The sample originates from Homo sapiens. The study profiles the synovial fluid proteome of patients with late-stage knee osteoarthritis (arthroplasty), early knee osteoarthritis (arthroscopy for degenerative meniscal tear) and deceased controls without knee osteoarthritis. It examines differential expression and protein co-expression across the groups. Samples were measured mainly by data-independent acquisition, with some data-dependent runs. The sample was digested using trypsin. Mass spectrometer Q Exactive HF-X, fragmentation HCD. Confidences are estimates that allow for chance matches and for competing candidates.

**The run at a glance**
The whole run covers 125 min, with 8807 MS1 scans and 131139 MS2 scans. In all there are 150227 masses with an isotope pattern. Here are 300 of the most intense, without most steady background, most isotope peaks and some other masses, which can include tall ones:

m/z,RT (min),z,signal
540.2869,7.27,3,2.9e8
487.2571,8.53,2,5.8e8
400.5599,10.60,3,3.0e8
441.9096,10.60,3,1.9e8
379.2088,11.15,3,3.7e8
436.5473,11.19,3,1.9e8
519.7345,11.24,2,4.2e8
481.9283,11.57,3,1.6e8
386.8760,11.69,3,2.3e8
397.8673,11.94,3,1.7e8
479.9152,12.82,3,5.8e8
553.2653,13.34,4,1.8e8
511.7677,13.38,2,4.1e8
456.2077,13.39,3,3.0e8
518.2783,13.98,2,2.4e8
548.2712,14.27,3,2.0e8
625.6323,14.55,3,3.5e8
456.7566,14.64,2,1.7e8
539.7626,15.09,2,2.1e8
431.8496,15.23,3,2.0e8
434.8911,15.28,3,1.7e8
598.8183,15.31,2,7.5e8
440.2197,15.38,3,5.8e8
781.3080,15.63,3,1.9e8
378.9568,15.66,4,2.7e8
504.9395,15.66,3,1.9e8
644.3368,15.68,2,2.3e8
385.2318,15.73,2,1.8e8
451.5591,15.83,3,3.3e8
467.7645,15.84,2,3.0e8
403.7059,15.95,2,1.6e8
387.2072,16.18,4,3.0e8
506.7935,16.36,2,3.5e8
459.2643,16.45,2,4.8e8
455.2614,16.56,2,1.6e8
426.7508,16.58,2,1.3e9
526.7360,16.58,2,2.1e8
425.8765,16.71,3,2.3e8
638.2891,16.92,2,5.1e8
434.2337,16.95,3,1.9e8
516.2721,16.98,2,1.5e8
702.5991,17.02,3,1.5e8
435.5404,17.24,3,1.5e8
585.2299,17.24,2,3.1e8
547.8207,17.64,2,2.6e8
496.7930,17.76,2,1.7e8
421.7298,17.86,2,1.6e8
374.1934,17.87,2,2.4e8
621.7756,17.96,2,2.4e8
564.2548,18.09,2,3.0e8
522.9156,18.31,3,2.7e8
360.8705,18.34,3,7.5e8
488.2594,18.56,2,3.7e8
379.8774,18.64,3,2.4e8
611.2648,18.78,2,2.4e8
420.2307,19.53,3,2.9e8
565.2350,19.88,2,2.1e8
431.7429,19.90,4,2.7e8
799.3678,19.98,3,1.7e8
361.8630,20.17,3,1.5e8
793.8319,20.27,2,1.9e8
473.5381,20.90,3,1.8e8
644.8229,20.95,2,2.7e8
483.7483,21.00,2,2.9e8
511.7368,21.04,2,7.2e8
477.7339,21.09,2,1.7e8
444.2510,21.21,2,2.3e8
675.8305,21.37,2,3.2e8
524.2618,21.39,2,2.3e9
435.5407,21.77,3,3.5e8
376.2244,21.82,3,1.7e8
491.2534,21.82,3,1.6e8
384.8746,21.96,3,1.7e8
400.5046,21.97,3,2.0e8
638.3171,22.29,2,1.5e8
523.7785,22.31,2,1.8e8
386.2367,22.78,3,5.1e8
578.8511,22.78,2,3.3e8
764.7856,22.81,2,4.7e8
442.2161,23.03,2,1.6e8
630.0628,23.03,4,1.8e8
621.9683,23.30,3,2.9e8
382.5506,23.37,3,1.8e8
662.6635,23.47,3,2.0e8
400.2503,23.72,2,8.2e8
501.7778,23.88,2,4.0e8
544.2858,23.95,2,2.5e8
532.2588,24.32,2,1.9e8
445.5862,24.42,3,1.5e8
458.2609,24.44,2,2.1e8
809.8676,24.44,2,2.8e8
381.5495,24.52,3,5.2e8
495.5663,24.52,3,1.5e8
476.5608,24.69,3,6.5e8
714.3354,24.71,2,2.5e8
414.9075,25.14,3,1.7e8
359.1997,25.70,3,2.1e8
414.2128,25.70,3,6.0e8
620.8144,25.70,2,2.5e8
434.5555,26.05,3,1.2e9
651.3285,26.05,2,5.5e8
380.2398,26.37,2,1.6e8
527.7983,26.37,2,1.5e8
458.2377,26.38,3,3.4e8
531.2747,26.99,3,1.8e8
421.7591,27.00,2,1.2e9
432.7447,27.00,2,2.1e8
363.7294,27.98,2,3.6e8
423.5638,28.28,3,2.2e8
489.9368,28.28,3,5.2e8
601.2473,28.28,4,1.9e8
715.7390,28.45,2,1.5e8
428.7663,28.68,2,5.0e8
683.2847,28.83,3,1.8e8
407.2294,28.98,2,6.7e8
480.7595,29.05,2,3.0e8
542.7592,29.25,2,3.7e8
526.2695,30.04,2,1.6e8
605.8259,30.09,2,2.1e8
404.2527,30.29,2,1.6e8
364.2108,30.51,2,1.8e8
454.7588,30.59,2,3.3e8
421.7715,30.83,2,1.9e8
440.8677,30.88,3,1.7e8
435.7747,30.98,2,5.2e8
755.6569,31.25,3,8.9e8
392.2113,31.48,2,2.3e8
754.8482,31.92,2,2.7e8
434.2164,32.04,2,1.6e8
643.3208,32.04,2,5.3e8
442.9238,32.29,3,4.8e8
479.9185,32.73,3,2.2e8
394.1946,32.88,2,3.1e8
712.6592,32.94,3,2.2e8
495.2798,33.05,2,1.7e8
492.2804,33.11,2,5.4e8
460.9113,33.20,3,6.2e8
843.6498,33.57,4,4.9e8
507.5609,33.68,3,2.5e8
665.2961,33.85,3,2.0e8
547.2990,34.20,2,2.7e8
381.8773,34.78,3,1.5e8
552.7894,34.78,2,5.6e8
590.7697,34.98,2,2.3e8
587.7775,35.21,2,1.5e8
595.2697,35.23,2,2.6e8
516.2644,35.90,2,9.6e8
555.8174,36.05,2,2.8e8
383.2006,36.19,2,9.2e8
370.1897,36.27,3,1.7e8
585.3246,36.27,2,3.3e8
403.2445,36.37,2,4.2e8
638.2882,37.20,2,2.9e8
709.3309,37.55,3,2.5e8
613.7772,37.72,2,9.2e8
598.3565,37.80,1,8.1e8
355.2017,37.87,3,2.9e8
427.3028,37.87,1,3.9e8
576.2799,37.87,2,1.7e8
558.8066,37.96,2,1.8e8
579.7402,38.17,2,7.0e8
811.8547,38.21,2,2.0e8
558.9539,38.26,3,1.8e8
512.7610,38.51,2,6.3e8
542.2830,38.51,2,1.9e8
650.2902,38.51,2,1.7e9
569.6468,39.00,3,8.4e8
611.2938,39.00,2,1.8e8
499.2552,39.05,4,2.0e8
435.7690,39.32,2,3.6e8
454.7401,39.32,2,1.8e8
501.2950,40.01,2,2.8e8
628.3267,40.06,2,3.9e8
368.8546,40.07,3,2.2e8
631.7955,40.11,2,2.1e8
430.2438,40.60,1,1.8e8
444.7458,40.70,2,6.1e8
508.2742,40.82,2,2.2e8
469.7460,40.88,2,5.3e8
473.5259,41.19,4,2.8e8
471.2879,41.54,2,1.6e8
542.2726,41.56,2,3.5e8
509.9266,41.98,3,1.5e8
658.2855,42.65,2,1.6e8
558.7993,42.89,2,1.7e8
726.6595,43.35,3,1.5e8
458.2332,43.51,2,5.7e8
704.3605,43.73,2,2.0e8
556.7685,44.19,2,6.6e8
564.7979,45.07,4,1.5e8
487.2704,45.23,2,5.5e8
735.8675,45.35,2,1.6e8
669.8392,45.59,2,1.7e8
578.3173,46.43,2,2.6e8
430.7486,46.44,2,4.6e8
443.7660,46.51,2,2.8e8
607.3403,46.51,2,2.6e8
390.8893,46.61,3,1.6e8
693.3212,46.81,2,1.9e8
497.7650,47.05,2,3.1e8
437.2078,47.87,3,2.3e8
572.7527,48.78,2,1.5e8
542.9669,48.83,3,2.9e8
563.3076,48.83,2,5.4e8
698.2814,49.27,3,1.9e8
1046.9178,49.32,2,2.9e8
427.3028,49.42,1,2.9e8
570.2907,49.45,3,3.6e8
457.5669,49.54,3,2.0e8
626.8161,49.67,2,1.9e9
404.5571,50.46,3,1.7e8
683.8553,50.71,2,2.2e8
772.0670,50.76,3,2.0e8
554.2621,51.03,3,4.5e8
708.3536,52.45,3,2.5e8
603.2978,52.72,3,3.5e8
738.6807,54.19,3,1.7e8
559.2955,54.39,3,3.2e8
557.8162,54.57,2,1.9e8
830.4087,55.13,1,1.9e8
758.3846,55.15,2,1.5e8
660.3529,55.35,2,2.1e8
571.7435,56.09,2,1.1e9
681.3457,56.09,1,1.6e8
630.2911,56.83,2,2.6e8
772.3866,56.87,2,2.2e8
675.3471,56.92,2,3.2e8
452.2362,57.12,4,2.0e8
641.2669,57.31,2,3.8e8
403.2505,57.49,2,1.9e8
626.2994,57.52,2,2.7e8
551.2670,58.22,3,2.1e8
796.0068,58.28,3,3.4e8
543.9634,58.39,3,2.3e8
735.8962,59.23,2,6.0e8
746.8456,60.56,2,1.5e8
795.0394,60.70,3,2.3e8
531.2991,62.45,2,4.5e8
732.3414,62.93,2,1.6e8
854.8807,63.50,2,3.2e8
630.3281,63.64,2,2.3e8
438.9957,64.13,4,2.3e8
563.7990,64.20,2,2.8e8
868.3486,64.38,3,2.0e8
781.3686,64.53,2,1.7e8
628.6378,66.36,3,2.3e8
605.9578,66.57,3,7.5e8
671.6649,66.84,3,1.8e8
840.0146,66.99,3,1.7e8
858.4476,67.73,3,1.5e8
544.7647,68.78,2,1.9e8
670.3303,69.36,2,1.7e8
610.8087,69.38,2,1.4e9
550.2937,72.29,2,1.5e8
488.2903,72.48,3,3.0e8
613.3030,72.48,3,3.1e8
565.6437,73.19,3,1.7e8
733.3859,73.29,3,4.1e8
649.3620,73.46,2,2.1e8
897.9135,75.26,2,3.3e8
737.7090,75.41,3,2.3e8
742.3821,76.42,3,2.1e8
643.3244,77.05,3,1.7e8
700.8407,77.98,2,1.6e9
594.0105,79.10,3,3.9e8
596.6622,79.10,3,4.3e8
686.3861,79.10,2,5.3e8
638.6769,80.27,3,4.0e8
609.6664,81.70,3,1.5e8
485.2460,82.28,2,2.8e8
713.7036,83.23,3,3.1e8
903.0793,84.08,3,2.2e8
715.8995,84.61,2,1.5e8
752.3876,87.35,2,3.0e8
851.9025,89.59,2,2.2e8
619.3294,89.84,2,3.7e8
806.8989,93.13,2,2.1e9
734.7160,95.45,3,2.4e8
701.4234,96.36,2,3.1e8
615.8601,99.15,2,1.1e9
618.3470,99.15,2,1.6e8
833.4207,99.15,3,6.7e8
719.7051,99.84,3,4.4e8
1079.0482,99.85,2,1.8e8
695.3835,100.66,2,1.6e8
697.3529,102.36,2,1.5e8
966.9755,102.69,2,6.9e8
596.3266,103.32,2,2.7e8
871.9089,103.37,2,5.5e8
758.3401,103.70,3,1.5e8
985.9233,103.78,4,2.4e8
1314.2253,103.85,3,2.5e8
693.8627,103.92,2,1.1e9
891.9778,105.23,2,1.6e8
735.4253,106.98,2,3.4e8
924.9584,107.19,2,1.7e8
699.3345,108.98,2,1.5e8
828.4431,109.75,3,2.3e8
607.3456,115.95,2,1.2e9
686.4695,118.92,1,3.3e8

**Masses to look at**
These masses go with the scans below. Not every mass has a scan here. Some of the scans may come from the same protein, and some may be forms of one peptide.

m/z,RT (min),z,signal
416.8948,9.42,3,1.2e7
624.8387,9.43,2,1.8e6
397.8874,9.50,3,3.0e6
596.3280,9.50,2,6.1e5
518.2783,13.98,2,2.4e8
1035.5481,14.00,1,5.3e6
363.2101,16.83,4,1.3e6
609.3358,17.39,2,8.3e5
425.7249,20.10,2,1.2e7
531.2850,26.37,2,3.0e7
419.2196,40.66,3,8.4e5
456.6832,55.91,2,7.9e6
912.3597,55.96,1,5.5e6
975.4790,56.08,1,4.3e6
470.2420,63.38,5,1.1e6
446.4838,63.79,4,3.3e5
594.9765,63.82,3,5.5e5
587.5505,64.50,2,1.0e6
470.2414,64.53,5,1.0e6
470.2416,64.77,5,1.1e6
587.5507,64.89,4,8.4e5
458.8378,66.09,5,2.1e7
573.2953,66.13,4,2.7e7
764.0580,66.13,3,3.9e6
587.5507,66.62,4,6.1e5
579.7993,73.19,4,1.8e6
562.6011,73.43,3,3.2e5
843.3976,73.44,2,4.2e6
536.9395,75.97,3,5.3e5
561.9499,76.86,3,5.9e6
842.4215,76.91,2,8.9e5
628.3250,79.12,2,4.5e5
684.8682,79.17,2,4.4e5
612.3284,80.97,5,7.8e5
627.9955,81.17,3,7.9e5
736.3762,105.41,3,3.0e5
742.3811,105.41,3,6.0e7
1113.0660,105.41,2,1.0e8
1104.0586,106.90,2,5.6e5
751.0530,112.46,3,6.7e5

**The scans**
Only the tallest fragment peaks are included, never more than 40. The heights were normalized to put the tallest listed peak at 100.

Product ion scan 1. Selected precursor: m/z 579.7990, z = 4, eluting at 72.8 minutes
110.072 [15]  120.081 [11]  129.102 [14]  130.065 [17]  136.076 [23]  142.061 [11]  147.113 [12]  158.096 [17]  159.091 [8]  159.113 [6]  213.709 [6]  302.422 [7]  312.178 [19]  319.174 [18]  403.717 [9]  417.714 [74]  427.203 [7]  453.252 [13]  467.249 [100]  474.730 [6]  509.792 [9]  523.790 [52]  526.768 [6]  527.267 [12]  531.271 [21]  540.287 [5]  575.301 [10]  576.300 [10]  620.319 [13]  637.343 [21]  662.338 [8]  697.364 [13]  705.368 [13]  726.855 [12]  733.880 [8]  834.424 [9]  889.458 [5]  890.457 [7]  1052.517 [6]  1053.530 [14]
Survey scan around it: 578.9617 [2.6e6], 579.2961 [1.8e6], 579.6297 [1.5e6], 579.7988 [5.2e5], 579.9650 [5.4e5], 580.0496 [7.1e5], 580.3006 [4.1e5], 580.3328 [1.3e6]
What it could be: no confident match

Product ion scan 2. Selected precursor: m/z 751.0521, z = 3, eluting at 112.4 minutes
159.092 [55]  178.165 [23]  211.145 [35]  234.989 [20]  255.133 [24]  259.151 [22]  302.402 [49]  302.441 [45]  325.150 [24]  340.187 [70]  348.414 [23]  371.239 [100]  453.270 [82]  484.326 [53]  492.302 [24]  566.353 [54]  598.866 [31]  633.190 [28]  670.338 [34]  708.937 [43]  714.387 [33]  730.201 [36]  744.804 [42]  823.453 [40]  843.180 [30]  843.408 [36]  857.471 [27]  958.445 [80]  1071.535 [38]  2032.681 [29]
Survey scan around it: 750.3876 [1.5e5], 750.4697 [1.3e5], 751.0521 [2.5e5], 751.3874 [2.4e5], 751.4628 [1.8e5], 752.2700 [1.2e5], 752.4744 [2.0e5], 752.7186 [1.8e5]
What it could be:
* (+26.02)-ALEILQEEDLIDEDDIPVR, 0.90
Source protein: Complement C4-B (C4B, P0C0L5) (or a close relative)
Fragment ions: 211.145 is b2; 340.187 is b3; 371.239 is y3; 453.270 is b4; 484.326 is y4; 566.353 is b5; 823.453 is b7; 843.408 is y7; 958.445 is y8; 1071.535 is y9

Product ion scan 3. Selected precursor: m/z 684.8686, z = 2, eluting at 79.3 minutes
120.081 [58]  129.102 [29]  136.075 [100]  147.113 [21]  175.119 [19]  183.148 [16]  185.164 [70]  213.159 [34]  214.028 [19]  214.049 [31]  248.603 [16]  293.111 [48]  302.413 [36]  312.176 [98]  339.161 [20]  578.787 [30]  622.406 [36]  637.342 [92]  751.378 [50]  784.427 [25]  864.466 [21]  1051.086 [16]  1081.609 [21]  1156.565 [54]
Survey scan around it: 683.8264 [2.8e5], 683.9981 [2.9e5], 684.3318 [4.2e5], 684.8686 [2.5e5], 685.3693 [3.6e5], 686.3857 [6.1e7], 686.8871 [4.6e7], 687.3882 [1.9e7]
What it could be:
* LVYELNPLDHR, 0.99
Source protein: Complement C4-B (C4B, P0C0L5) (or a close relative)
Fragment ions: 136.075 is imm. Y; 175.119 is y1; 185.164 is a2; 213.159 is b2; 293.111 is internal-YE; 312.176 is y2; 578.787 is y9 2+; 637.342 is y5; 751.378 is y6; 864.466 is y7; 1156.565 is y9

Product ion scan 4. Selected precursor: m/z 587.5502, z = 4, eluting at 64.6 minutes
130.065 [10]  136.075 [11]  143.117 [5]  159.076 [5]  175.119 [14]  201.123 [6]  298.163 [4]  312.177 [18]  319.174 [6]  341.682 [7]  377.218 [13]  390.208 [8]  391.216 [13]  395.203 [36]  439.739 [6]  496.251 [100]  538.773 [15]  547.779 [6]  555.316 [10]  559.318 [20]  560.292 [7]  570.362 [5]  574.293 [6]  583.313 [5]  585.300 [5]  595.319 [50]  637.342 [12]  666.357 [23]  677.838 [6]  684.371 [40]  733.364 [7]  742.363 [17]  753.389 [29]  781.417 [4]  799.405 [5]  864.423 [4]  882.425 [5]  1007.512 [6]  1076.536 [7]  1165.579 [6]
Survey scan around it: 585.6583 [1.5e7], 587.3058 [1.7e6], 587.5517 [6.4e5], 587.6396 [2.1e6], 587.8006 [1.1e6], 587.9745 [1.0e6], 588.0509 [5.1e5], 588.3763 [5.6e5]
What it could be:
* EGAIH(+57.02)REELVYELNPLDHR, 0.25
* something else, 0.75
Source protein: Complement C4-B (C4B, P0C0L5) (or a close relative), if the peptide is right
Fragment ions: 136.075 is imm. Y; 159.076 is a2; 175.119 is y1; 312.177 is y2; 319.174 is y5 2+; 637.342 is y5; 677.838 is b11 2+; 742.363 is b12 2+

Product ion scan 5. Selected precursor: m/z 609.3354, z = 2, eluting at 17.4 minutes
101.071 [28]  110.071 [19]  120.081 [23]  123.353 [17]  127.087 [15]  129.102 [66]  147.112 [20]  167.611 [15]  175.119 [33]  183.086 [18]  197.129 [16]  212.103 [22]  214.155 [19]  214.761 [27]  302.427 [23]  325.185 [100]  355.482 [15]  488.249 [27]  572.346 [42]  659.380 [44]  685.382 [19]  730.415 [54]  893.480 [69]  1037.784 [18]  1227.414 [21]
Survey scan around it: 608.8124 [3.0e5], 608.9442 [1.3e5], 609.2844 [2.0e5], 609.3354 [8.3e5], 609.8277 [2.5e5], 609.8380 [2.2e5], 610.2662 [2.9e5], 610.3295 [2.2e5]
What it could be:
* (+26.02)-LGQYASPTAKR, 0.90
Source protein: Complement C4-B (C4B, P0C0L5) (or a close relative)
Fragment ions: 101.071 is imm. Q; 175.119 is y1; 197.129 is b2; 325.185 is b3; 488.249 is b4; 572.346 is y5; 659.380 is y6; 730.415 is y7; 893.480 is y8

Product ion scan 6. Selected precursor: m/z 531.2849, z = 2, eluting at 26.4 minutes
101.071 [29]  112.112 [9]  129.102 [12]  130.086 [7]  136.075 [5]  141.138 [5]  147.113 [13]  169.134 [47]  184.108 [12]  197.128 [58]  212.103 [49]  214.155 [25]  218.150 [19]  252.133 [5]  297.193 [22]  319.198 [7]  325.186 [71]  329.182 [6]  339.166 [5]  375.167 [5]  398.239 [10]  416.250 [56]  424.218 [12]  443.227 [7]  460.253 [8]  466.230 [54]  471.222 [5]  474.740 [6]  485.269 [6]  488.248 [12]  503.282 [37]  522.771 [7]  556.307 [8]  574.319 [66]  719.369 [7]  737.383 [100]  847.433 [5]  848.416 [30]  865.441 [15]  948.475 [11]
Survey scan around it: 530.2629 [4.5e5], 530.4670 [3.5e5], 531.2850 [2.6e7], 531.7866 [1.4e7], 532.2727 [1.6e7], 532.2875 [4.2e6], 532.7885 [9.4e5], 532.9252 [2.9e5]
What it could be: unknown

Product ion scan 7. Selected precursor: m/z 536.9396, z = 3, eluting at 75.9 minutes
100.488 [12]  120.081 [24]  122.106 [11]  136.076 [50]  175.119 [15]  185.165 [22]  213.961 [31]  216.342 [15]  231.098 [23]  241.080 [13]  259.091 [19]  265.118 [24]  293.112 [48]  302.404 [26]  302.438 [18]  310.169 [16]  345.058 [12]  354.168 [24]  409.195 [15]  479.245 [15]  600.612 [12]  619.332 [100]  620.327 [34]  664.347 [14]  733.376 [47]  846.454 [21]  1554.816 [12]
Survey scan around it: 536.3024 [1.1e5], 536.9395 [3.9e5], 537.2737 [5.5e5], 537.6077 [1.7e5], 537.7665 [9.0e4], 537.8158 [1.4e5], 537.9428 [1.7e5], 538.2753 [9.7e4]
What it could be:
* EELVYELNPLD(-18.01)HR, 0.85
* something else, 0.15
Source protein: Complement C4-B (C4B, P0C0L5) (or a close relative)
Fragment ions: 136.076 is imm. Y; 175.119 is y1; 231.098 is a2; 241.080 is b2-H2O; 259.091 is b2; 265.118 is internal-YE-CO; 293.112 is internal-YE; 310.169 is y5 2+; 354.168 is b3-H2O; 409.195 is y3; 479.245 is y8-H2O 2+; 619.332 is y5; 733.376 is y6; 846.454 is y7

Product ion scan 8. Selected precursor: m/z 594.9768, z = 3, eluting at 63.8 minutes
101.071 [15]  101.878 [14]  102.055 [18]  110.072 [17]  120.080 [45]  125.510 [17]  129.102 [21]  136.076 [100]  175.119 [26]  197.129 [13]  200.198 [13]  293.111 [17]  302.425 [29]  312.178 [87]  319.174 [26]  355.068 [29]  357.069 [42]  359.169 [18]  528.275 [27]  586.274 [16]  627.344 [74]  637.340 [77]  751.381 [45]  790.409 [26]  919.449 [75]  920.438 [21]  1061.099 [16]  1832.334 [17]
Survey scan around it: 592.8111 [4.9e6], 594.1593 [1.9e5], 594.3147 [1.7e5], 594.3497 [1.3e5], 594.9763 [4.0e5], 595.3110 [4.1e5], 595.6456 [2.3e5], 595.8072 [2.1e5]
Against scan 3, this peptide measures about 414.19 Da heavier. Shared peaks include scan 3's y1, y2, y5 and y6. Shifted by that mass: scan 3's b2 to 627.344 (b5 here).
What it could be:
* REELVYELNPLDHR, 0.99
Source protein: Complement C4-B (C4B, P0C0L5) (or a close relative)
Fragment ions: 102.055 is imm. E; 110.072 is imm. H; 136.076 is imm. Y; 175.119 is y1; 293.111 is internal-YE; 312.178 is y2; 319.174 is y5 2+; 528.275 is b4; 627.344 is b5; 637.340 is y5; 751.381 is y6; 790.409 is b6; 919.449 is b7

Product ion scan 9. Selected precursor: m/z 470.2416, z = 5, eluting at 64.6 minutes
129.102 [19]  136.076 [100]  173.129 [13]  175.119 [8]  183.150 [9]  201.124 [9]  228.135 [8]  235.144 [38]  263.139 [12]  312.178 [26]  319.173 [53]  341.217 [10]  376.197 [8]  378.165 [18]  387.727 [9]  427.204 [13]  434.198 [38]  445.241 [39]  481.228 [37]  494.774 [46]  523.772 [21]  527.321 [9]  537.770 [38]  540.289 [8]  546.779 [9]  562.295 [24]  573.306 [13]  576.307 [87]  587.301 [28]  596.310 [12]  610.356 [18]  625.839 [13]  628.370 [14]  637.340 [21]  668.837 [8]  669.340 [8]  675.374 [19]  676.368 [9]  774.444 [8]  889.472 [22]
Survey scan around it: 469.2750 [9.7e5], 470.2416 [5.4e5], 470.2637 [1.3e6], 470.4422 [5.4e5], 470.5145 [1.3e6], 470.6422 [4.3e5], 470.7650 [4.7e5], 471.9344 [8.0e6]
What it could be: not identified

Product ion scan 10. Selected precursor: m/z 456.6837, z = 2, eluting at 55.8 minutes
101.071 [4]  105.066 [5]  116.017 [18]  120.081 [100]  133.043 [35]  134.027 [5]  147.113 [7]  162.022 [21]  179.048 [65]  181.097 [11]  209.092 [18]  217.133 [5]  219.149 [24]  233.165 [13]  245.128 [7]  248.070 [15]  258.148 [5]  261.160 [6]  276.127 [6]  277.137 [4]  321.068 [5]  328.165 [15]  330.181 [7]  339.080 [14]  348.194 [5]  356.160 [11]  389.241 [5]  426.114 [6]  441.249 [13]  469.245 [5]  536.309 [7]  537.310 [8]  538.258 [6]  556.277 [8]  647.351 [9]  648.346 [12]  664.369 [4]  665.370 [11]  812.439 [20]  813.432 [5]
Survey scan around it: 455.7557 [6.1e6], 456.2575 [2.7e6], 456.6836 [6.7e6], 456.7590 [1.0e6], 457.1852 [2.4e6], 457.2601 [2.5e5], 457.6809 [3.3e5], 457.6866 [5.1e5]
What it could be:
* EPFLSC(+57.02)C(+57.02), 0.95
Source protein: Complement C4-B (C4B, P0C0L5) (or a close relative)
Fragment ions: 120.081 is imm. F; 133.043 is imm. C(cam); 179.048 is y1; 209.092 is b2-H2O; 217.133 is internal-PF-CO; 233.165 is internal-FL-CO; 245.128 is internal-PF; 248.070 is internal-SC(+57.02); 261.160 is internal-FL; 321.068 is y2-H2O; 330.181 is internal-FLS-H2O; 339.080 is y2; 348.194 is internal-FLS; 356.160 is b3-H2O; 426.114 is y3; 469.245 is b4-H2O; 556.277 is b5-H2O

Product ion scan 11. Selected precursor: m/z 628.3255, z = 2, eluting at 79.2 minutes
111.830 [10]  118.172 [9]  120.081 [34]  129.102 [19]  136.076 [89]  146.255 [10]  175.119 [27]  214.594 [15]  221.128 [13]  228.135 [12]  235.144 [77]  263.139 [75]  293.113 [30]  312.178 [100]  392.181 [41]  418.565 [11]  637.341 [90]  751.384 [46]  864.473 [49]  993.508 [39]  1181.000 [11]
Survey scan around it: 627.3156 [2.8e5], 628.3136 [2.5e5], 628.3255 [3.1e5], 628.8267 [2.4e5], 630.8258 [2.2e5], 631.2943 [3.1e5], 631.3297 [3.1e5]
Against scan 3, this peptide measures about 113.09 Da lighter. Recurring here: that scan's y1, y2, y5, y6 and y7.
What it could be:
* VYELNPLDHR, 0.99
Source protein: Complement C4-B (C4B, P0C0L5) (or a close relative)
Fragment ions: 136.076 is imm. Y; 175.119 is y1; 228.135 is internal-LN; 235.144 is a2; 263.139 is b2; 293.113 is internal-YE; 312.178 is y2; 392.181 is b3; 637.341 is y5; 751.384 is y6; 864.473 is y7; 993.508 is y8

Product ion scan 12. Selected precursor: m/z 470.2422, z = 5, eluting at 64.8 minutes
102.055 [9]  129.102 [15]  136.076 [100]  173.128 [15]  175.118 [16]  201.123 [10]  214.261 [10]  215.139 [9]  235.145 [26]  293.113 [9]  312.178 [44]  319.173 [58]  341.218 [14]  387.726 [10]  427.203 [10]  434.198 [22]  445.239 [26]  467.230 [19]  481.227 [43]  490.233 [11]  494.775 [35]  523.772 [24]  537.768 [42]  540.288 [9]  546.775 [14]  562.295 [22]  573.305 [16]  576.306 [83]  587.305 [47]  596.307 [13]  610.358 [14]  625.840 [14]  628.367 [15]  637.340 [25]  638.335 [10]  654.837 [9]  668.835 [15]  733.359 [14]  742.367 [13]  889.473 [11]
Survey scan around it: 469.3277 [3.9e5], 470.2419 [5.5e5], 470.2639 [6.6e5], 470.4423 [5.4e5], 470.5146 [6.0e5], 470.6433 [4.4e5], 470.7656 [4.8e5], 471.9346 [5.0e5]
What it could be:
* EGAIH(+57.02)REELVYELNPLDHR, 0.45
* E(+57.02)GAIHREELVYELNPLDHR, 0.05
* EGAIHREE(+57.02)LVYELNPLDHR, 0.05
* EGAIHRE(+57.02)ELVYELNPLDHR, 0.05
* something else, 0.40
Source protein: Complement C4-B (C4B, P0C0L5) (or a close relative), if the peptide is right
Fragment ions (first sequence): 102.055 is a1; 136.076 is imm. Y; 175.118 is y1; 293.113 is internal-YE; 312.178 is y2; 319.173 is y5 2+; 427.203 is y3; 481.227 is b8-H2O 2+; 490.233 is b8 2+; 537.768 is b9-H2O 2+; 540.288 is y4; 546.775 is b9 2+; 587.305 is b10-H2O 2+; 596.307 is b10 2+; 637.340 is y5; 668.835 is b11-H2O 2+; 733.359 is b12-H2O 2+; 742.367 is b12 2+

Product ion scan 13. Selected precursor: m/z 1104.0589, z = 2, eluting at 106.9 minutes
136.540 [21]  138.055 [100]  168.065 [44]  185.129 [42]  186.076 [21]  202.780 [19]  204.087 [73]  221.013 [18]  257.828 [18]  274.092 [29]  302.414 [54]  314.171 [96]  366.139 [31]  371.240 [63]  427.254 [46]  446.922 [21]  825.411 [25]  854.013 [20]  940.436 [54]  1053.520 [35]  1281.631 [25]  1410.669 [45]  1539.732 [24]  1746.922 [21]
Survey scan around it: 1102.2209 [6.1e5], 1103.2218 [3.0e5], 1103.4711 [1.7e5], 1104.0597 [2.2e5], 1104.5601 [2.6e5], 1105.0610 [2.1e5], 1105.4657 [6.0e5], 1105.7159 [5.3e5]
What it could be:
* ALEILQEEDLIDEDD(-18.01)IPVR, 0.35
* ALEILQEEDLIDED(-18.01)DIPVR, 0.35
* ALEILQEEDLIDE(-18.01)DDIPVR, 0.15
* something else, 0.15
Source protein: Complement C4-B (C4B, P0C0L5) (or a close relative)
Fragment ions (first sequence): 185.129 is b2; 314.171 is b3; 371.240 is y3; 427.254 is b4; 825.411 is y7; 940.436 is y8; 1053.520 is y9; 1281.631 is y11; 1410.669 is y12

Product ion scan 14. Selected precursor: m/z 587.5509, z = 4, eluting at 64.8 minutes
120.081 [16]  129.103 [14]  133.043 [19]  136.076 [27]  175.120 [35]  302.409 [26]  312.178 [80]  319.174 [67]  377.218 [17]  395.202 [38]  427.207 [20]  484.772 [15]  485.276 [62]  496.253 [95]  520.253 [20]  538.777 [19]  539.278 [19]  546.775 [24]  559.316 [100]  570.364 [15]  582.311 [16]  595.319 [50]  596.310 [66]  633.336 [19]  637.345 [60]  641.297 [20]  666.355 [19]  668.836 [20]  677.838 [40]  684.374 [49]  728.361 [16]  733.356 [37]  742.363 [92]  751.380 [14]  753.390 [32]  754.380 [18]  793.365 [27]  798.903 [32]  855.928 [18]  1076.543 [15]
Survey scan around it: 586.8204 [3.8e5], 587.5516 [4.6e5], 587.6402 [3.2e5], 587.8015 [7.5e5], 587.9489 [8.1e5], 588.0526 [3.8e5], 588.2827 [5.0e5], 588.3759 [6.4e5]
What it could be:
* EGAIH(+57.02)REELVYELNPLDHR, 0.45
* E(+57.02)GAIHREELVYELNPLDHR, 0.10
* EGAIHREE(+57.02)LVYELNPLDHR, 0.05
* EGAIHRE(+57.02)ELVYELNPLDHR, 0.05
* something else, 0.35
Source protein: Complement C4-B (C4B, P0C0L5) (or a close relative), if the peptide is right
Fragment ions (first sequence): 136.076 is imm. Y; 175.120 is y1; 312.178 is y2; 319.174 is y5 2+; 427.207 is y3; 546.775 is b9 2+; 596.310 is b10 2+; 637.345 is y5; 668.836 is b11-H2O 2+; 677.838 is b11 2+; 733.356 is b12-H2O 2+; 742.363 is b12 2+; 751.380 is y6; 798.903 is b13 2+; 855.928 is b14 2+

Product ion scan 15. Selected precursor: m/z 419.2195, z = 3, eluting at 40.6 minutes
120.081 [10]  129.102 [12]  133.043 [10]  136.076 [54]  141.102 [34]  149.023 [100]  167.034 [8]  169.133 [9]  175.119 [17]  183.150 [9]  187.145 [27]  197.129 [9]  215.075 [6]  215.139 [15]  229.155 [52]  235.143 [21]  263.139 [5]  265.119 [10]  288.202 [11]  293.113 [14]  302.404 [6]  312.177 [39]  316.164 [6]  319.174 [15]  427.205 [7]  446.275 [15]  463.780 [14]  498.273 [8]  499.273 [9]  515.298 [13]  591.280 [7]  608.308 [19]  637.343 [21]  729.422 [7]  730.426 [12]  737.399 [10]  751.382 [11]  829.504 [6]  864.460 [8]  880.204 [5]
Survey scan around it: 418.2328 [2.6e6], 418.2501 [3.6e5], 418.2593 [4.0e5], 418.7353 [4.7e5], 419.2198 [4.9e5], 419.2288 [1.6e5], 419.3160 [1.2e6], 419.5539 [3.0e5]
Same neutral mass as scan 11, in a different charge state, but 39 min earlier. Recurring here: scan 11's b2, y1, y2, y5, y6 and y7.
What it could be:
* VYELNPLDHR, 0.99
Source protein: Complement C4-B (C4B, P0C0L5) (or a close relative)
Fragment ions: 136.076 is imm. Y; 175.119 is y1; 235.143 is a2; 263.139 is b2; 312.177 is y2; 319.174 is y5 2+; 427.205 is y3; 637.343 is y5; 751.382 is y6; 864.460 is y7

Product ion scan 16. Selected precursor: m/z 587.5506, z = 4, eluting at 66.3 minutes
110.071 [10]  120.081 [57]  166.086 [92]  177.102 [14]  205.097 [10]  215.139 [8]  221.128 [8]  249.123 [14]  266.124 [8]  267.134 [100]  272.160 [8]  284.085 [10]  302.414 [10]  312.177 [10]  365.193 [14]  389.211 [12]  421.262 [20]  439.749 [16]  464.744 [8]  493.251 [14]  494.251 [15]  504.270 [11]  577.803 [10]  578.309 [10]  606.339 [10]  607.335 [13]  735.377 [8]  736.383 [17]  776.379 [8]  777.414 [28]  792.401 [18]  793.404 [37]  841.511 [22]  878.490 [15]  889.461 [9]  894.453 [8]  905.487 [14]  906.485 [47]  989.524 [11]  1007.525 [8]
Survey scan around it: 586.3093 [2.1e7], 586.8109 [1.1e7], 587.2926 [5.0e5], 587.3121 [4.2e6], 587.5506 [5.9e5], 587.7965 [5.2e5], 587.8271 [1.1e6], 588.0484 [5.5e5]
What it could be: unknown

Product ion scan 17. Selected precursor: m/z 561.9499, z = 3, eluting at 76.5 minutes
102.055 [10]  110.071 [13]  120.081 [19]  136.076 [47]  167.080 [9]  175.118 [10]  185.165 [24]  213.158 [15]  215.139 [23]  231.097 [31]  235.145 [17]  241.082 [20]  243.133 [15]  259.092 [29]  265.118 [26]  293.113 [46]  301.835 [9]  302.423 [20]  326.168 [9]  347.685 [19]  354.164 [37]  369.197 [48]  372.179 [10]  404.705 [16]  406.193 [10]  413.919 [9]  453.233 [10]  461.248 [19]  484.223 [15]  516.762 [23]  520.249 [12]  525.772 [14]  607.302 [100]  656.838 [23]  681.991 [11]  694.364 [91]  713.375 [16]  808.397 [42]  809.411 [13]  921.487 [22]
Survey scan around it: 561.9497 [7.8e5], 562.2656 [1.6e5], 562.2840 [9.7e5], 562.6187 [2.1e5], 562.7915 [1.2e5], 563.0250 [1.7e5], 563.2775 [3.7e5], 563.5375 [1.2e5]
Relative to scan 7, this peptide measures about 75.03 Da heavier. The peaks in common include that scan's b2 and y1. Moved by the same mass, divided by the ion's charge: scan 7's y3 to 484.223, y5 to 694.364, y5 2+ to 347.685, y6 to 808.397, y7 to 921.487.
What it could be:
* EELVYELNPLDH(+57.02)R, 0.90
Source protein: Complement C4-B (C4B, P0C0L5) (or a close relative)
Fragment ions: 102.055 is a1; 110.071 is imm. H; 136.076 is imm. Y; 175.118 is y1; 185.165 is internal-LV-CO; 213.158 is internal-LV; 215.139 is internal-EL-CO; 231.097 is a2; 241.082 is b2-H2O; 243.133 is internal-EL; 259.092 is b2; 265.118 is internal-YE-CO; 293.113 is internal-YE; 326.168 is internal-PLD; 347.685 is y5 2+; 354.164 is b3-H2O; 369.197 is y2; 372.179 is b3; 404.705 is y6 2+; 453.233 is b4-H2O; 461.248 is y7 2+; 484.223 is y3; 516.762 is y8-H2O 2+; 520.249 is internal-PLDH(+57.02); 525.772 is y8 2+; 607.302 is y9 2+; 656.838 is y10 2+; 694.364 is y5; 713.375 is y11 2+; 808.397 is y6; 921.487 is y7

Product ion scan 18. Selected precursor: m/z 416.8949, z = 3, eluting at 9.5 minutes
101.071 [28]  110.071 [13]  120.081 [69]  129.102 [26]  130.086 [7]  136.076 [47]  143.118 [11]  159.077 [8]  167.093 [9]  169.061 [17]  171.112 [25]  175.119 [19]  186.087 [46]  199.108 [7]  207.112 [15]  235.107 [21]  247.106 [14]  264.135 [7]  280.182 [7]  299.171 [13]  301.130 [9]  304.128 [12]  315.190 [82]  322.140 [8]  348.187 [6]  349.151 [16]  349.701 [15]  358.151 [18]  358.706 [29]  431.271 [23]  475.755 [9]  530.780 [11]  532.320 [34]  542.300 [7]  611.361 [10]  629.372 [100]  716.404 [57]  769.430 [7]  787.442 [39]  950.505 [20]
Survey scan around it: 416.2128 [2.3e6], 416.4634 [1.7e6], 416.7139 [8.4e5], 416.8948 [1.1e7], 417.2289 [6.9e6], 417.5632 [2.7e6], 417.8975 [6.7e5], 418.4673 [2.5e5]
What it could be:
* LGQYASPTAK(+57.02)R, 0.75
* something else, 0.25
Source protein: Complement C4-B (C4B, P0C0L5) (or a close relative), if the peptide is right
Fragment ions: 101.071 is imm. Q; 136.076 is imm. Y; 143.118 is a2; 159.077 is internal-AS; 171.112 is b2; 175.119 is y1; 186.087 is internal-GQ; 199.108 is internal-PT; 207.112 is internal-YA-CO; 235.107 is internal-YA; 299.171 is b3; 304.128 is internal-YAS-H2O; 315.190 is y5 2+; 322.140 is internal-YAS; 349.151 is internal-GQY; 349.701 is y6-H2O 2+; 358.706 is y6 2+; 431.271 is y3; 475.755 is y8 2+; 530.780 is y9-H2O 2+; 532.320 is y4; 611.361 is y5-H2O; 629.372 is y5; 716.404 is y6; 769.430 is y7-H2O; 787.442 is y7; 950.505 is y8

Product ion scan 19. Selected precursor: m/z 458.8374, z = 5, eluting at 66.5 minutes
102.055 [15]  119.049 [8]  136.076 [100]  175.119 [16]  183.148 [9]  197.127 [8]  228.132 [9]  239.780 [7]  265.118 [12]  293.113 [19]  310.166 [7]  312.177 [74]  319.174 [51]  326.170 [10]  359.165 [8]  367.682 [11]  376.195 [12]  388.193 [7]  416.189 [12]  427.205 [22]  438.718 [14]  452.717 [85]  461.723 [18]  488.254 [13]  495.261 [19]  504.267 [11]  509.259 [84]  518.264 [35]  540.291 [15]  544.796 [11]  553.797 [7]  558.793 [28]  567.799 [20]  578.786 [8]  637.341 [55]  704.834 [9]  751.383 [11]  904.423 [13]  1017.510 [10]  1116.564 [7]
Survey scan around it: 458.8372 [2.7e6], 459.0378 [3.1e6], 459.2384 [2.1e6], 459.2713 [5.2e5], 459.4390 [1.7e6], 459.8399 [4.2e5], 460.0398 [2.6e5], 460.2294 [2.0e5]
Against scan 8, the neutral mass is about 507.24 Da heavier. Recurring here: scan 8's y1, y2, y5, y5 2+ and y6.
What it could be:
* EGAIHREELVYELNPLDHR, 0.99
Source protein: Complement C4-B (C4B, P0C0L5) (or a close relative)
Fragment ions: 102.055 is a1; 136.076 is imm. Y; 175.119 is y1; 228.132 is internal-LN; 265.118 is internal-YE-CO; 293.113 is internal-YE; 310.166 is y5-H2O 2+; 312.177 is y2; 319.174 is y5 2+; 326.170 is internal-PLD; 367.682 is y6-NH3 2+; 376.195 is y6 2+; 388.193 is b7-H2O 2+; 427.205 is y3; 452.717 is b8-H2O 2+; 461.723 is b8 2+; 488.254 is y8-H2O 2+; 509.259 is b9-H2O 2+; 518.264 is b9 2+; 540.291 is y4; 558.793 is b10-H2O 2+; 567.799 is b10 2+; 578.786 is y9 2+; 637.341 is y5; 751.383 is y6; 904.423 is b8-H2O; 1017.510 is b9-H2O

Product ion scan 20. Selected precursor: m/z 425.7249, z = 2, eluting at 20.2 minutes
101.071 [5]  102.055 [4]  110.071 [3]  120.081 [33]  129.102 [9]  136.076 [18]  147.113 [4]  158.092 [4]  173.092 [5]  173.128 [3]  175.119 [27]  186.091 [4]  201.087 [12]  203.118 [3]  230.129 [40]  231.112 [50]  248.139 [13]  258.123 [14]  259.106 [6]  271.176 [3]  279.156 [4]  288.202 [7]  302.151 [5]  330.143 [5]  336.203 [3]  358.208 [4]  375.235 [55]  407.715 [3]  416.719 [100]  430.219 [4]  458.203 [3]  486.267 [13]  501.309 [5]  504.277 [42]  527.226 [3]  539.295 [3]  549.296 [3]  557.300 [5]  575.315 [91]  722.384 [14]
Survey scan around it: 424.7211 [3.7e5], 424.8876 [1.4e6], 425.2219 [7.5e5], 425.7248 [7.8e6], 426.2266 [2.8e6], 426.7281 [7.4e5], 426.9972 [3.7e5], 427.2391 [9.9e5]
What it could be:
* QFAESLR, 0.99
Source protein: Complement C4-B (C4B, P0C0L5) (or a close relative)
Fragment ions: 101.071 is a1; 102.055 is imm. E; 120.081 is imm. F; 158.092 is y1-NH3; 173.092 is internal-AE-CO; 175.119 is y1; 201.087 is internal-AE; 248.139 is a2; 258.123 is b2-H2O; 259.106 is b2-NH3; 271.176 is y2-NH3; 279.156 is y5-H2O 2+; 288.202 is y2; 330.143 is b3-NH3; 358.208 is y3-NH3; 375.235 is y3; 416.719 is precursor-H2O 2+; 458.203 is b4-H2O; 486.267 is y4-H2O; 504.277 is y4; 557.300 is y5-H2O; 575.315 is y5; 722.384 is y6

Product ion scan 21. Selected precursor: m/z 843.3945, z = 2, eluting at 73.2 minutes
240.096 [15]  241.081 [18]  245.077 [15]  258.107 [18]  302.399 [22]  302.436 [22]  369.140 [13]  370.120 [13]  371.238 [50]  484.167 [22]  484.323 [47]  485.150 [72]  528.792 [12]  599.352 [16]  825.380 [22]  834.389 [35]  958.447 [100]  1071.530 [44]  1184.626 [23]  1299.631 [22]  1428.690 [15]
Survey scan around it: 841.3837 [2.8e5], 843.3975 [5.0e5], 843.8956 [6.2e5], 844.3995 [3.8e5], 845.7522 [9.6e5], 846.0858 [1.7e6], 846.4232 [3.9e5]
Against scan 2, the neutral mass is about 565.36 Da lighter. Shared peaks include that scan's y3, y4, y8 and y9.
What it could be:
* QEEDLIDEDDIPVR, 0.99
Source protein: Complement C4-B (C4B, P0C0L5) (or a close relative)
Fragment ions: 240.096 is b2-H2O; 241.081 is b2-NH3; 245.077 is internal-ED; 258.107 is b2; 369.140 is b3-H2O; 370.120 is b3-NH3; 371.238 is y3; 484.167 is b4-H2O; 484.323 is y4; 485.150 is b4-NH3; 599.352 is y5; 834.389 is precursor-H2O 2+; 958.447 is y8; 1071.530 is y9; 1184.626 is y10; 1299.631 is y11; 1428.690 is y12

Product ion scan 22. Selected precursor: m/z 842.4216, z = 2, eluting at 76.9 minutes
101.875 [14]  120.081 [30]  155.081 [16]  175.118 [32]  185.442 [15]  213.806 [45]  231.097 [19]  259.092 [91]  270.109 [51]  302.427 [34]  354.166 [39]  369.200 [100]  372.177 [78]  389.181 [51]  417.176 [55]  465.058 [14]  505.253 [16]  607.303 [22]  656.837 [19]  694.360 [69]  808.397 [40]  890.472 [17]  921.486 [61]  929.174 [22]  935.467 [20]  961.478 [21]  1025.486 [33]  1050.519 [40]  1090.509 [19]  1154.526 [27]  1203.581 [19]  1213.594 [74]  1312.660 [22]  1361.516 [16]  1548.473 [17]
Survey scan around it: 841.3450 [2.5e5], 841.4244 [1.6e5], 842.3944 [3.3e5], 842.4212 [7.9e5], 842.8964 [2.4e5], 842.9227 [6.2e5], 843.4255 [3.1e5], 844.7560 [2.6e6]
Same neutral mass as scan 17, at another charge and at about the same time. The peaks in common include that scan's b3, y1, y2, y5, y6, y7, y9 2+ and y10 2+.
What it could be:
* EELVYELNPLDH(+57.02)R, 0.75
* something else, 0.25
Source protein: Complement C4-B (C4B, P0C0L5) (or a close relative), if the peptide is right
Fragment ions: 175.118 is y1; 231.097 is a2; 259.092 is b2; 354.166 is b3-H2O; 369.200 is y2; 372.177 is b3; 607.303 is y9 2+; 656.837 is y10 2+; 694.360 is y5; 808.397 is y6; 921.486 is y7; 1050.519 is y8; 1213.594 is y9; 1312.660 is y10

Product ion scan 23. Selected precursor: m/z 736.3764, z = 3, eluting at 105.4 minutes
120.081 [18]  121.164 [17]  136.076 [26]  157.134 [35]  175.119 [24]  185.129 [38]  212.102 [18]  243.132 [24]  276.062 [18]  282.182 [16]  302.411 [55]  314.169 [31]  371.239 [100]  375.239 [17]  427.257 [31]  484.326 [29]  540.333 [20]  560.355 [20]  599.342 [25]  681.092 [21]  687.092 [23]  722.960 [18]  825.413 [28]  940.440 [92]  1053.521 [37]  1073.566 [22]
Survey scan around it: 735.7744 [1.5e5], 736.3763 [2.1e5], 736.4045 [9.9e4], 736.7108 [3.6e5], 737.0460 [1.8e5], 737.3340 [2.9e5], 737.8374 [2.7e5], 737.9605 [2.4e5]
Compared with scan 21, this peptide measures about 521.33 Da heavier. Shared peaks include that scan's y3, y4 and y5.
What it could be:
* ALEILQEEDLIDED(-18.01)DIPVR, 0.55
* ALEILQEEDLIDE(-18.01)DDIPVR, 0.20
* ALEILQEEDLIDEDD(-18.01)IPVR, 0.10
* ALEILQEEDLID(-18.01)EDDIPVR, 0.05
Source protein: Complement C4-B (C4B, P0C0L5) (or a close relative)
Fragment ions (first sequence): 157.134 is a2; 175.119 is y1; 185.129 is b2; 243.132 is internal-LE; 314.169 is b3; 371.239 is y3; 427.257 is b4; 484.326 is y4; 540.333 is b5; 599.342 is y5; 825.413 is y7; 940.440 is y8; 1053.521 is y9

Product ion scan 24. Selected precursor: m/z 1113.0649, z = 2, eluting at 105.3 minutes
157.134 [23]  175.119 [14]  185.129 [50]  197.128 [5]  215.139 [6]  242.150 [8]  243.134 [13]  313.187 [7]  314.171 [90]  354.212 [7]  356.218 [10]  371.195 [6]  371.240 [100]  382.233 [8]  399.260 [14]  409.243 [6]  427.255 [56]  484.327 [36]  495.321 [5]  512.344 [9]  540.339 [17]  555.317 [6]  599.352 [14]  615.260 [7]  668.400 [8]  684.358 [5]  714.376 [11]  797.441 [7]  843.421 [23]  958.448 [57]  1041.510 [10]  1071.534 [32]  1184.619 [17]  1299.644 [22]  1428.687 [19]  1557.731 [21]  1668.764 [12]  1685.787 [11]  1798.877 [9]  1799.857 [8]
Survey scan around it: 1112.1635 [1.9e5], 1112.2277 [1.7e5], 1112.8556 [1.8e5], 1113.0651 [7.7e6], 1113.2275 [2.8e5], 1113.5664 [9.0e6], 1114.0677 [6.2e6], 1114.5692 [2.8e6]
Against scan 2, this peptide measures about 26.02 Da lighter. Recurring here: scan 2's y3, y4, y7, y8 and y9. Shifted by that mass: that scan's b2 to 185.129, b3 to 314.171, b4 to 427.255, b5 to 540.339, b7 to 797.441.
What it could be:
* ALEILQEEDLIDEDDIPVR, 0.99
Source protein: Complement C4-B (C4B, P0C0L5) (or a close relative)
Fragment ions: 157.134 is a2; 175.119 is y1; 185.129 is b2; 197.128 is internal-PV; 215.139 is internal-LE-CO; 242.150 is internal-LQ; 243.134 is internal-LE; 314.171 is b3; 354.212 is y3-NH3; 356.218 is internal-LEI; 371.195 is internal-LQE; 371.240 is y3; 399.260 is a4; 409.243 is b4-H2O; 427.255 is b4; 484.327 is y4; 512.344 is a5; 540.339 is b5; 599.352 is y5; 668.400 is b6; 714.376 is y6; 797.441 is b7; 843.421 is y7; 958.448 is y8; 1041.510 is b9; 1071.534 is y9; 1184.619 is y10; 1299.644 is y11; 1428.687 is y12; 1557.731 is y13; 1668.764 is y14-NH3; 1685.787 is y14; 1798.877 is y15

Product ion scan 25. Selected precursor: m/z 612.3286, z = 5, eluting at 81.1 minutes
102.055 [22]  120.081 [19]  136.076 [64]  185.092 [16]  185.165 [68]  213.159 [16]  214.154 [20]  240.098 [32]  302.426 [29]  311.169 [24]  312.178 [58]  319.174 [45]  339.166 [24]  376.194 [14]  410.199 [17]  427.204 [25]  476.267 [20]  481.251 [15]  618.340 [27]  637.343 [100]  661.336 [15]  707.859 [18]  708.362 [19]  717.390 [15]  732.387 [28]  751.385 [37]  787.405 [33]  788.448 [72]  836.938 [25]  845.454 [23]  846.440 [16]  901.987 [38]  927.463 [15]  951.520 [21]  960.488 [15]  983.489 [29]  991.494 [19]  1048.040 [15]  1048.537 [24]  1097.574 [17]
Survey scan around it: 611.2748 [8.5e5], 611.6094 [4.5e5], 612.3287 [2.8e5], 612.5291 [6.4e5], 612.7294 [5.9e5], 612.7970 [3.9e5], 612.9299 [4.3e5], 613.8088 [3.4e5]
What it could be:
* VLQIEK(+57.02)EGAIHREELVYELNPLDHR, 0.30
* something else, 0.70
Source protein: Complement C4-B (C4B, P0C0L5) (or a close relative), if the peptide is right
Fragment ions: 102.055 is imm. E; 136.076 is imm. Y; 185.165 is a2; 213.159 is b2; 312.178 is y2; 319.174 is y5 2+; 376.194 is y6 2+; 427.204 is y3; 637.343 is y5; 751.385 is y6; 836.938 is b14-NH3 2+; 845.454 is b14 2+; 901.987 is b15 2+; 951.520 is b16 2+; 960.488 is y15 2+; 1097.574 is b18 2+

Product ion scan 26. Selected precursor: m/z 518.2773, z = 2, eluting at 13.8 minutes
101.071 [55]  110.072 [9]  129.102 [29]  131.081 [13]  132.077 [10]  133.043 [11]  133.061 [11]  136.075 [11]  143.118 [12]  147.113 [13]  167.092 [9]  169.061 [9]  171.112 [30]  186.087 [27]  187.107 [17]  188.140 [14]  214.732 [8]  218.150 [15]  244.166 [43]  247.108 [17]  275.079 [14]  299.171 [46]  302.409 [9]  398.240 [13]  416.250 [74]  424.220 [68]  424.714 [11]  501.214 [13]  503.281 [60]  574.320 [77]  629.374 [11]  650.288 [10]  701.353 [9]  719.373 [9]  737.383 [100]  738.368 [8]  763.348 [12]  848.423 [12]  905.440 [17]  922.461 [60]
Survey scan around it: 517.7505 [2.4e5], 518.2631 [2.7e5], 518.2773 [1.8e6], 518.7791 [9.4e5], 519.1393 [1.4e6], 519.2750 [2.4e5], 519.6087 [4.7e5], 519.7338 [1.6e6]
What it could be:
* LGQYASPTAK, 0.99
Source protein: Complement C4-B (C4B, P0C0L5) (or a close relative)
Fragment ions: 101.071 is imm. Q; 129.102 is y1-H2O; 136.075 is imm. Y; 143.118 is a2; 147.113 is y1; 171.112 is b2; 186.087 is internal-GQ; 218.150 is y2; 299.171 is b3; 398.240 is y4-H2O; 416.250 is y4; 424.220 is y8-H2O 2+; 424.714 is y8-NH3 2+; 503.281 is y5; 574.320 is y6; 719.373 is y7-H2O; 737.383 is y7; 905.440 is y9-NH3; 922.461 is y9

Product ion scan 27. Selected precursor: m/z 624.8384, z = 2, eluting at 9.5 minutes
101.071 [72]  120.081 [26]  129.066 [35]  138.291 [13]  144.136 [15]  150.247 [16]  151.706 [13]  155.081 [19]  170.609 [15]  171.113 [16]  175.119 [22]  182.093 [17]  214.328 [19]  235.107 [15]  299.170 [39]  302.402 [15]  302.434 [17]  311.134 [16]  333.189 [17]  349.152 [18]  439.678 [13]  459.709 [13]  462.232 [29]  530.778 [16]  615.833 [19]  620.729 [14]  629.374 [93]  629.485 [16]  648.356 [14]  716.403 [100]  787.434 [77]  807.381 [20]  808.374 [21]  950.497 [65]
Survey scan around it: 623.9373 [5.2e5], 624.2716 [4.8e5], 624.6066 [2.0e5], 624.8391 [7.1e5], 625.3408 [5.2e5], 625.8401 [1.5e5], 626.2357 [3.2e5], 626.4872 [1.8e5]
Against scan 26, this peptide measures about 213.12 Da heavier. Recurring here: scan 26's b2 and b3. Shifted by that mass: that scan's y4 to 629.374 (y5 here), y5 to 716.403 (y6 here), y6 to 787.434 (y7 here), y7 to 950.497 (y8 here).
What it could be:
* LGQYASPTAK(+57.02)R, 0.70
* something else, 0.30
Source protein: Complement C4-B (C4B, P0C0L5) (or a close relative), if the peptide is right
Fragment ions: 101.071 is imm. Q; 171.113 is b2; 175.119 is y1; 235.107 is internal-YA; 299.170 is b3; 349.152 is internal-GQY; 462.232 is b4; 530.778 is y9-H2O 2+; 615.833 is precursor-H2O 2+; 629.374 is y5; 716.403 is y6; 787.434 is y7; 950.497 is y8

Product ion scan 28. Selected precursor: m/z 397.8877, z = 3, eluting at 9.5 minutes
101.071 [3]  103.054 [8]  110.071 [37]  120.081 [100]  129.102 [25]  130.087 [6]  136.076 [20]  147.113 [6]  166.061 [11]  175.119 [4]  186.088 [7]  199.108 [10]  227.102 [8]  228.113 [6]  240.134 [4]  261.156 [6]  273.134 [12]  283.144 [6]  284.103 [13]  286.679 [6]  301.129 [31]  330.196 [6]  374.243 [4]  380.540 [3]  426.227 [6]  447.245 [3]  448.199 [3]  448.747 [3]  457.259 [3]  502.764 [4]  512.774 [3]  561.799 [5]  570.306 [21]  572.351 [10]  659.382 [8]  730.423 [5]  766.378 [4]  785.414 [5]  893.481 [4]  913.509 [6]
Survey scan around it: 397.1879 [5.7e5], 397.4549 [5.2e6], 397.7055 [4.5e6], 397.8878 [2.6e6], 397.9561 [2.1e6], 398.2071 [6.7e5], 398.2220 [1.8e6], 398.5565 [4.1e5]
Against scan 5, the neutral mass is about 26.01 Da lighter. Shared peaks include scan 5's y1, y5, y6, y7 and y8.
What it could be:
* LGQYASPTAKR, 0.99
Source protein: Complement C4-B (C4B, P0C0L5) (or a close relative)
Fragment ions: 101.071 is imm. Q; 136.076 is imm. Y; 175.119 is y1; 286.679 is y5 2+; 330.196 is y6 2+; 447.245 is y8 2+; 502.764 is y9-NH3 2+; 572.351 is y5; 659.382 is y6; 730.423 is y7; 893.481 is y8

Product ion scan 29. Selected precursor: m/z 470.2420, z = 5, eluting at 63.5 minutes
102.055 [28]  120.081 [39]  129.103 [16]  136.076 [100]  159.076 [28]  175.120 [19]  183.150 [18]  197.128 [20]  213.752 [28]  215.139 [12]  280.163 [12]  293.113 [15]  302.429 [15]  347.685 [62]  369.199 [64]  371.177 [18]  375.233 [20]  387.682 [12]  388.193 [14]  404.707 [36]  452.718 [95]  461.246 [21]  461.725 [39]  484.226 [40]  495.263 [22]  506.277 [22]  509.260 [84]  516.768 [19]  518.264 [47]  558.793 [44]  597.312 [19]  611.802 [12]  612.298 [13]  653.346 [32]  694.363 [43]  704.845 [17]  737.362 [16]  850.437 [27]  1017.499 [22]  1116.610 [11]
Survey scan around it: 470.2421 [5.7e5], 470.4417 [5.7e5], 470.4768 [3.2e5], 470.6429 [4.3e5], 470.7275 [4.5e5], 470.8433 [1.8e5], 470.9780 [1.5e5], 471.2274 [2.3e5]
Compared with scan 19, this peptide measures about 57.02 Da heavier. The peaks in common include that scan's b8 2+, b9 2+ and y1. Moved by the same mass, divided by the ion's charge: scan 19's y2 to 369.199, y3 to 484.226, y4 to 597.312, y5 to 694.363, y5 2+ to 347.685.
What it could be:
* EGAIHREELVYELNPLDH(+57.02)R, 0.75
* something else, 0.25
Source protein: Complement C4-B (C4B, P0C0L5) (or a close relative), if the peptide is right
Fragment ions: 102.055 is a1; 136.076 is imm. Y; 159.076 is a2; 175.120 is y1; 293.113 is internal-YE; 347.685 is y5 2+; 369.199 is y2; 388.193 is b7-H2O 2+; 404.707 is y6 2+; 452.718 is b8-H2O 2+; 461.246 is y7 2+; 461.725 is b8 2+; 484.226 is y3; 509.260 is b9-H2O 2+; 516.768 is y8-H2O 2+; 518.264 is b9 2+; 558.793 is b10-H2O 2+; 597.312 is y4; 694.363 is y5; 704.845 is b12-H2O 2+

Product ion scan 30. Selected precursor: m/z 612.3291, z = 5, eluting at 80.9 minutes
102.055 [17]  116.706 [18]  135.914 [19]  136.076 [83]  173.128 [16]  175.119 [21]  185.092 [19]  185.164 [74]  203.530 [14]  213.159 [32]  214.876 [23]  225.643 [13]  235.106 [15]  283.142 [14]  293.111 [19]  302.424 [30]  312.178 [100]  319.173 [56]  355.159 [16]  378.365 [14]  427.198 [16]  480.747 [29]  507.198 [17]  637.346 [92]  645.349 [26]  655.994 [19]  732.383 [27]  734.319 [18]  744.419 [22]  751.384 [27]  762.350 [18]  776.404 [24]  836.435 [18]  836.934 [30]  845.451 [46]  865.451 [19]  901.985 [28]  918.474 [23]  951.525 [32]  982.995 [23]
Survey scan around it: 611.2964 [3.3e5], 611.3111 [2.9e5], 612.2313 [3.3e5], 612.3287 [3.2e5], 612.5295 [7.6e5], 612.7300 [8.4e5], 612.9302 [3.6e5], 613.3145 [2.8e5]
What it could be:
* VLQIEK(+57.02)EGAIHREELVYELNPLDHR, 0.20
* VLQIEKEGAIH(+57.02)REELVYELNPLDHR, 0.10
* something else, 0.70
Source protein: Complement C4-B (C4B, P0C0L5) (or a close relative), if the peptide is right
Fragment ions (first sequence): 102.055 is imm. E; 136.076 is imm. Y; 175.119 is y1; 185.164 is a2; 213.159 is b2; 293.111 is internal-YE; 312.178 is y2; 319.173 is y5 2+; 427.198 is y3; 637.346 is y5; 751.384 is y6; 836.435 is b14-H2O 2+; 836.934 is b14-NH3 2+; 845.451 is b14 2+; 901.985 is b15 2+; 951.525 is b16 2+

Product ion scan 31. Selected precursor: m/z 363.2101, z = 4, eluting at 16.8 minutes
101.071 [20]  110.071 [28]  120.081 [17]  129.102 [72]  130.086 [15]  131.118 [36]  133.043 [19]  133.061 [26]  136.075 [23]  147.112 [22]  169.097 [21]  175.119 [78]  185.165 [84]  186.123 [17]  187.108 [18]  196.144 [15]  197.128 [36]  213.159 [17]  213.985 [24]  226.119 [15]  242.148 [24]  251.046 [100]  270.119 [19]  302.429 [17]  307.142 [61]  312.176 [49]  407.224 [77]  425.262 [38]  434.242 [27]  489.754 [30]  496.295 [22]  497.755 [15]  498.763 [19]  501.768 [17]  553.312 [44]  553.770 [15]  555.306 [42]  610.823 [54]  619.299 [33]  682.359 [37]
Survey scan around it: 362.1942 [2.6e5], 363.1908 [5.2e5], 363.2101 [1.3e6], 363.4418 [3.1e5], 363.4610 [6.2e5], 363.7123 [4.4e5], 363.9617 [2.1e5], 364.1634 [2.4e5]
What it could be:
* VLQIEK(+57.02)EGAIHR, 0.75
* something else, 0.25
Source protein: Complement C4-B (C4B, P0C0L5) (or a close relative), if the peptide is right
Fragment ions: 101.071 is imm. Q; 110.071 is imm. H; 175.119 is y1; 185.165 is a2; 213.159 is b2; 242.148 is internal-LQ; 312.176 is y2; 425.262 is y3; 434.242 is y7 2+; 489.754 is y8-H2O 2+; 496.295 is y4; 498.763 is y8 2+; 553.312 is y5; 555.306 is y9 2+; 610.823 is y10-NH3 2+; 682.359 is y6

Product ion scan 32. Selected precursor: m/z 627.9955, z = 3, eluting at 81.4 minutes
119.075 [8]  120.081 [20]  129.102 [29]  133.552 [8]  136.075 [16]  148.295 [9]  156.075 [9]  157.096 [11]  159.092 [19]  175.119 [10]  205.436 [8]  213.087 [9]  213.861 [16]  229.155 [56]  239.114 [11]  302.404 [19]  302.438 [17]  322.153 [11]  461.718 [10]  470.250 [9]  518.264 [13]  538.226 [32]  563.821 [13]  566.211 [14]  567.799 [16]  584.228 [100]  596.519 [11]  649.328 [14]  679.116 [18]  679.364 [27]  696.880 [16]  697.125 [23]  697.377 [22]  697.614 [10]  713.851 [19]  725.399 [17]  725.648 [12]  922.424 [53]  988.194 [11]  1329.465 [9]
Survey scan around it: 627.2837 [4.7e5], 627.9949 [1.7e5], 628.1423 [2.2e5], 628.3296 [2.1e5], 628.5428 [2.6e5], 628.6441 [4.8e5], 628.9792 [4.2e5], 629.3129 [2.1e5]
Compared with scan 19, the neutral mass is about 408.19 Da lighter. The peaks in common include scan 19's b8 2+, b9 2+ and b10 2+. Shifted by that mass: scan 19's y5 to 229.155 (y2 here).
What it could be:
* EGAIHREELVYELNPL, 0.90
Source protein: Complement C4-B (C4B, P0C0L5) (or a close relative)
Fragment ions: 136.075 is imm. Y; 229.155 is y2; 461.718 is b8 2+; 518.264 is b9 2+; 567.799 is b10 2+; 649.328 is b11 2+; 713.851 is b12 2+

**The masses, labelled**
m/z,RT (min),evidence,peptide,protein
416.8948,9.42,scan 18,LGQYASPTAK(+57.02)R (uncertain),"C4B (or a close relative), if the peptide is right"
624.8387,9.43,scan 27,LGQYASPTAK(+57.02)R (uncertain),"C4B (or a close relative), if the peptide is right"
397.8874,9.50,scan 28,LGQYASPTAKR,C4B (or a close relative)
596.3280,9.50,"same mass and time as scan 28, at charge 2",LGQYASPTAKR,C4B (or a close relative)
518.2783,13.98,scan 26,LGQYASPTAK,C4B (or a close relative)
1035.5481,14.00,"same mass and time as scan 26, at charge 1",LGQYASPTAK,C4B (or a close relative)
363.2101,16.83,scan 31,VLQIEK(+57.02)EGAIHR (uncertain),"C4B (or a close relative), if the peptide is right"
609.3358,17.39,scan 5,(+26.02)-LGQYASPTAKR,C4B (or a close relative)
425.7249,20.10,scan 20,QFAESLR,C4B (or a close relative)
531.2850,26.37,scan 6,unknown,-
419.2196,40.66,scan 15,VYELNPLDHR,C4B (or a close relative)
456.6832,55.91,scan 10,EPFLSC(+57.02)C(+57.02),C4B (or a close relative)
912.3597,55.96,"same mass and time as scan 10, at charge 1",EPFLSC(+57.02)C(+57.02),C4B (or a close relative)
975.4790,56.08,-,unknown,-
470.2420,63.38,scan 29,EGAIHREELVYELNPLDH(+57.02)R (uncertain),"C4B (or a close relative), if the peptide is right"
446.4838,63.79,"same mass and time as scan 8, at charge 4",REELVYELNPLDHR,C4B (or a close relative)
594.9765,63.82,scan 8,REELVYELNPLDHR,C4B (or a close relative)
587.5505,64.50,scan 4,EGAIH(+57.02)REELVYELNPLDHR (only a guess),"C4B (or a close relative), if the peptide is right"
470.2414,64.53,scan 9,unknown,-
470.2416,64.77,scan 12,EGAIH(+57.02)REELVYELNPLDHR (only a guess),"C4B (or a close relative), if the peptide is right"
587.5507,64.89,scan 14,EGAIH(+57.02)REELVYELNPLDHR (only a guess),"C4B (or a close relative), if the peptide is right"
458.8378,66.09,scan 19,EGAIHREELVYELNPLDHR,C4B (or a close relative)
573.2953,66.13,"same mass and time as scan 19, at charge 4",EGAIHREELVYELNPLDHR,C4B (or a close relative)
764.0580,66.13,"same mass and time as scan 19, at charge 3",EGAIHREELVYELNPLDHR,C4B (or a close relative)
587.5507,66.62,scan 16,unknown,-
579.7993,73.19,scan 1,unknown,-
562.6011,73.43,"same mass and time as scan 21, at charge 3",QEEDLIDEDDIPVR,C4B (or a close relative)
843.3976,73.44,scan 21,QEEDLIDEDDIPVR,C4B (or a close relative)
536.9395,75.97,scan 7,EELVYELNPLD(-18.01)HR,C4B (or a close relative)
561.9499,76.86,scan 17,EELVYELNPLDH(+57.02)R,C4B (or a close relative)
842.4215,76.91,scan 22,EELVYELNPLDH(+57.02)R (uncertain),"C4B (or a close relative), if the peptide is right"
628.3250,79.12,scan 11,VYELNPLDHR,C4B (or a close relative)
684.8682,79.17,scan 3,LVYELNPLDHR,C4B (or a close relative)
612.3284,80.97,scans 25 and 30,VLQIEK(+57.02)EGAIHREELVYELNPLDHR (only a guess),"C4B (or a close relative), if the peptide is right"
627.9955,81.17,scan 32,EGAIHREELVYELNPL,C4B (or a close relative)
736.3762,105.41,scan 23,ALEILQEEDLIDED(-18.01)DIPVR (site uncertain),C4B (or a close relative)
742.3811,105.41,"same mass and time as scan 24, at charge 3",ALEILQEEDLIDEDDIPVR,C4B (or a close relative)
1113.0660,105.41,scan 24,ALEILQEEDLIDEDDIPVR,C4B (or a close relative)
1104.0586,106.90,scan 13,ALEILQEEDLIDEDD(-18.01)IPVR (site uncertain),C4B (or a close relative)
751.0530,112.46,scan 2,(+26.02)-ALEILQEEDLIDEDDIPVR,C4B (or a close relative)

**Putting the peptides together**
- Scans 2, 3, 5, 7, 8, 10, 11, 13, 15, 17, 19, 20, 21, 23, 24, 26, 28 and 32: 12 peptides of Complement C4-B (C4B, P0C0L5). These scans cover residues 691-701, 730-743, 757-775 and 936-954 of its 1744 residues. Each could also come from a close relative. Scans 4, 12, 14, 18, 22, 25, 27, 29, 30 and 31 may belong here too.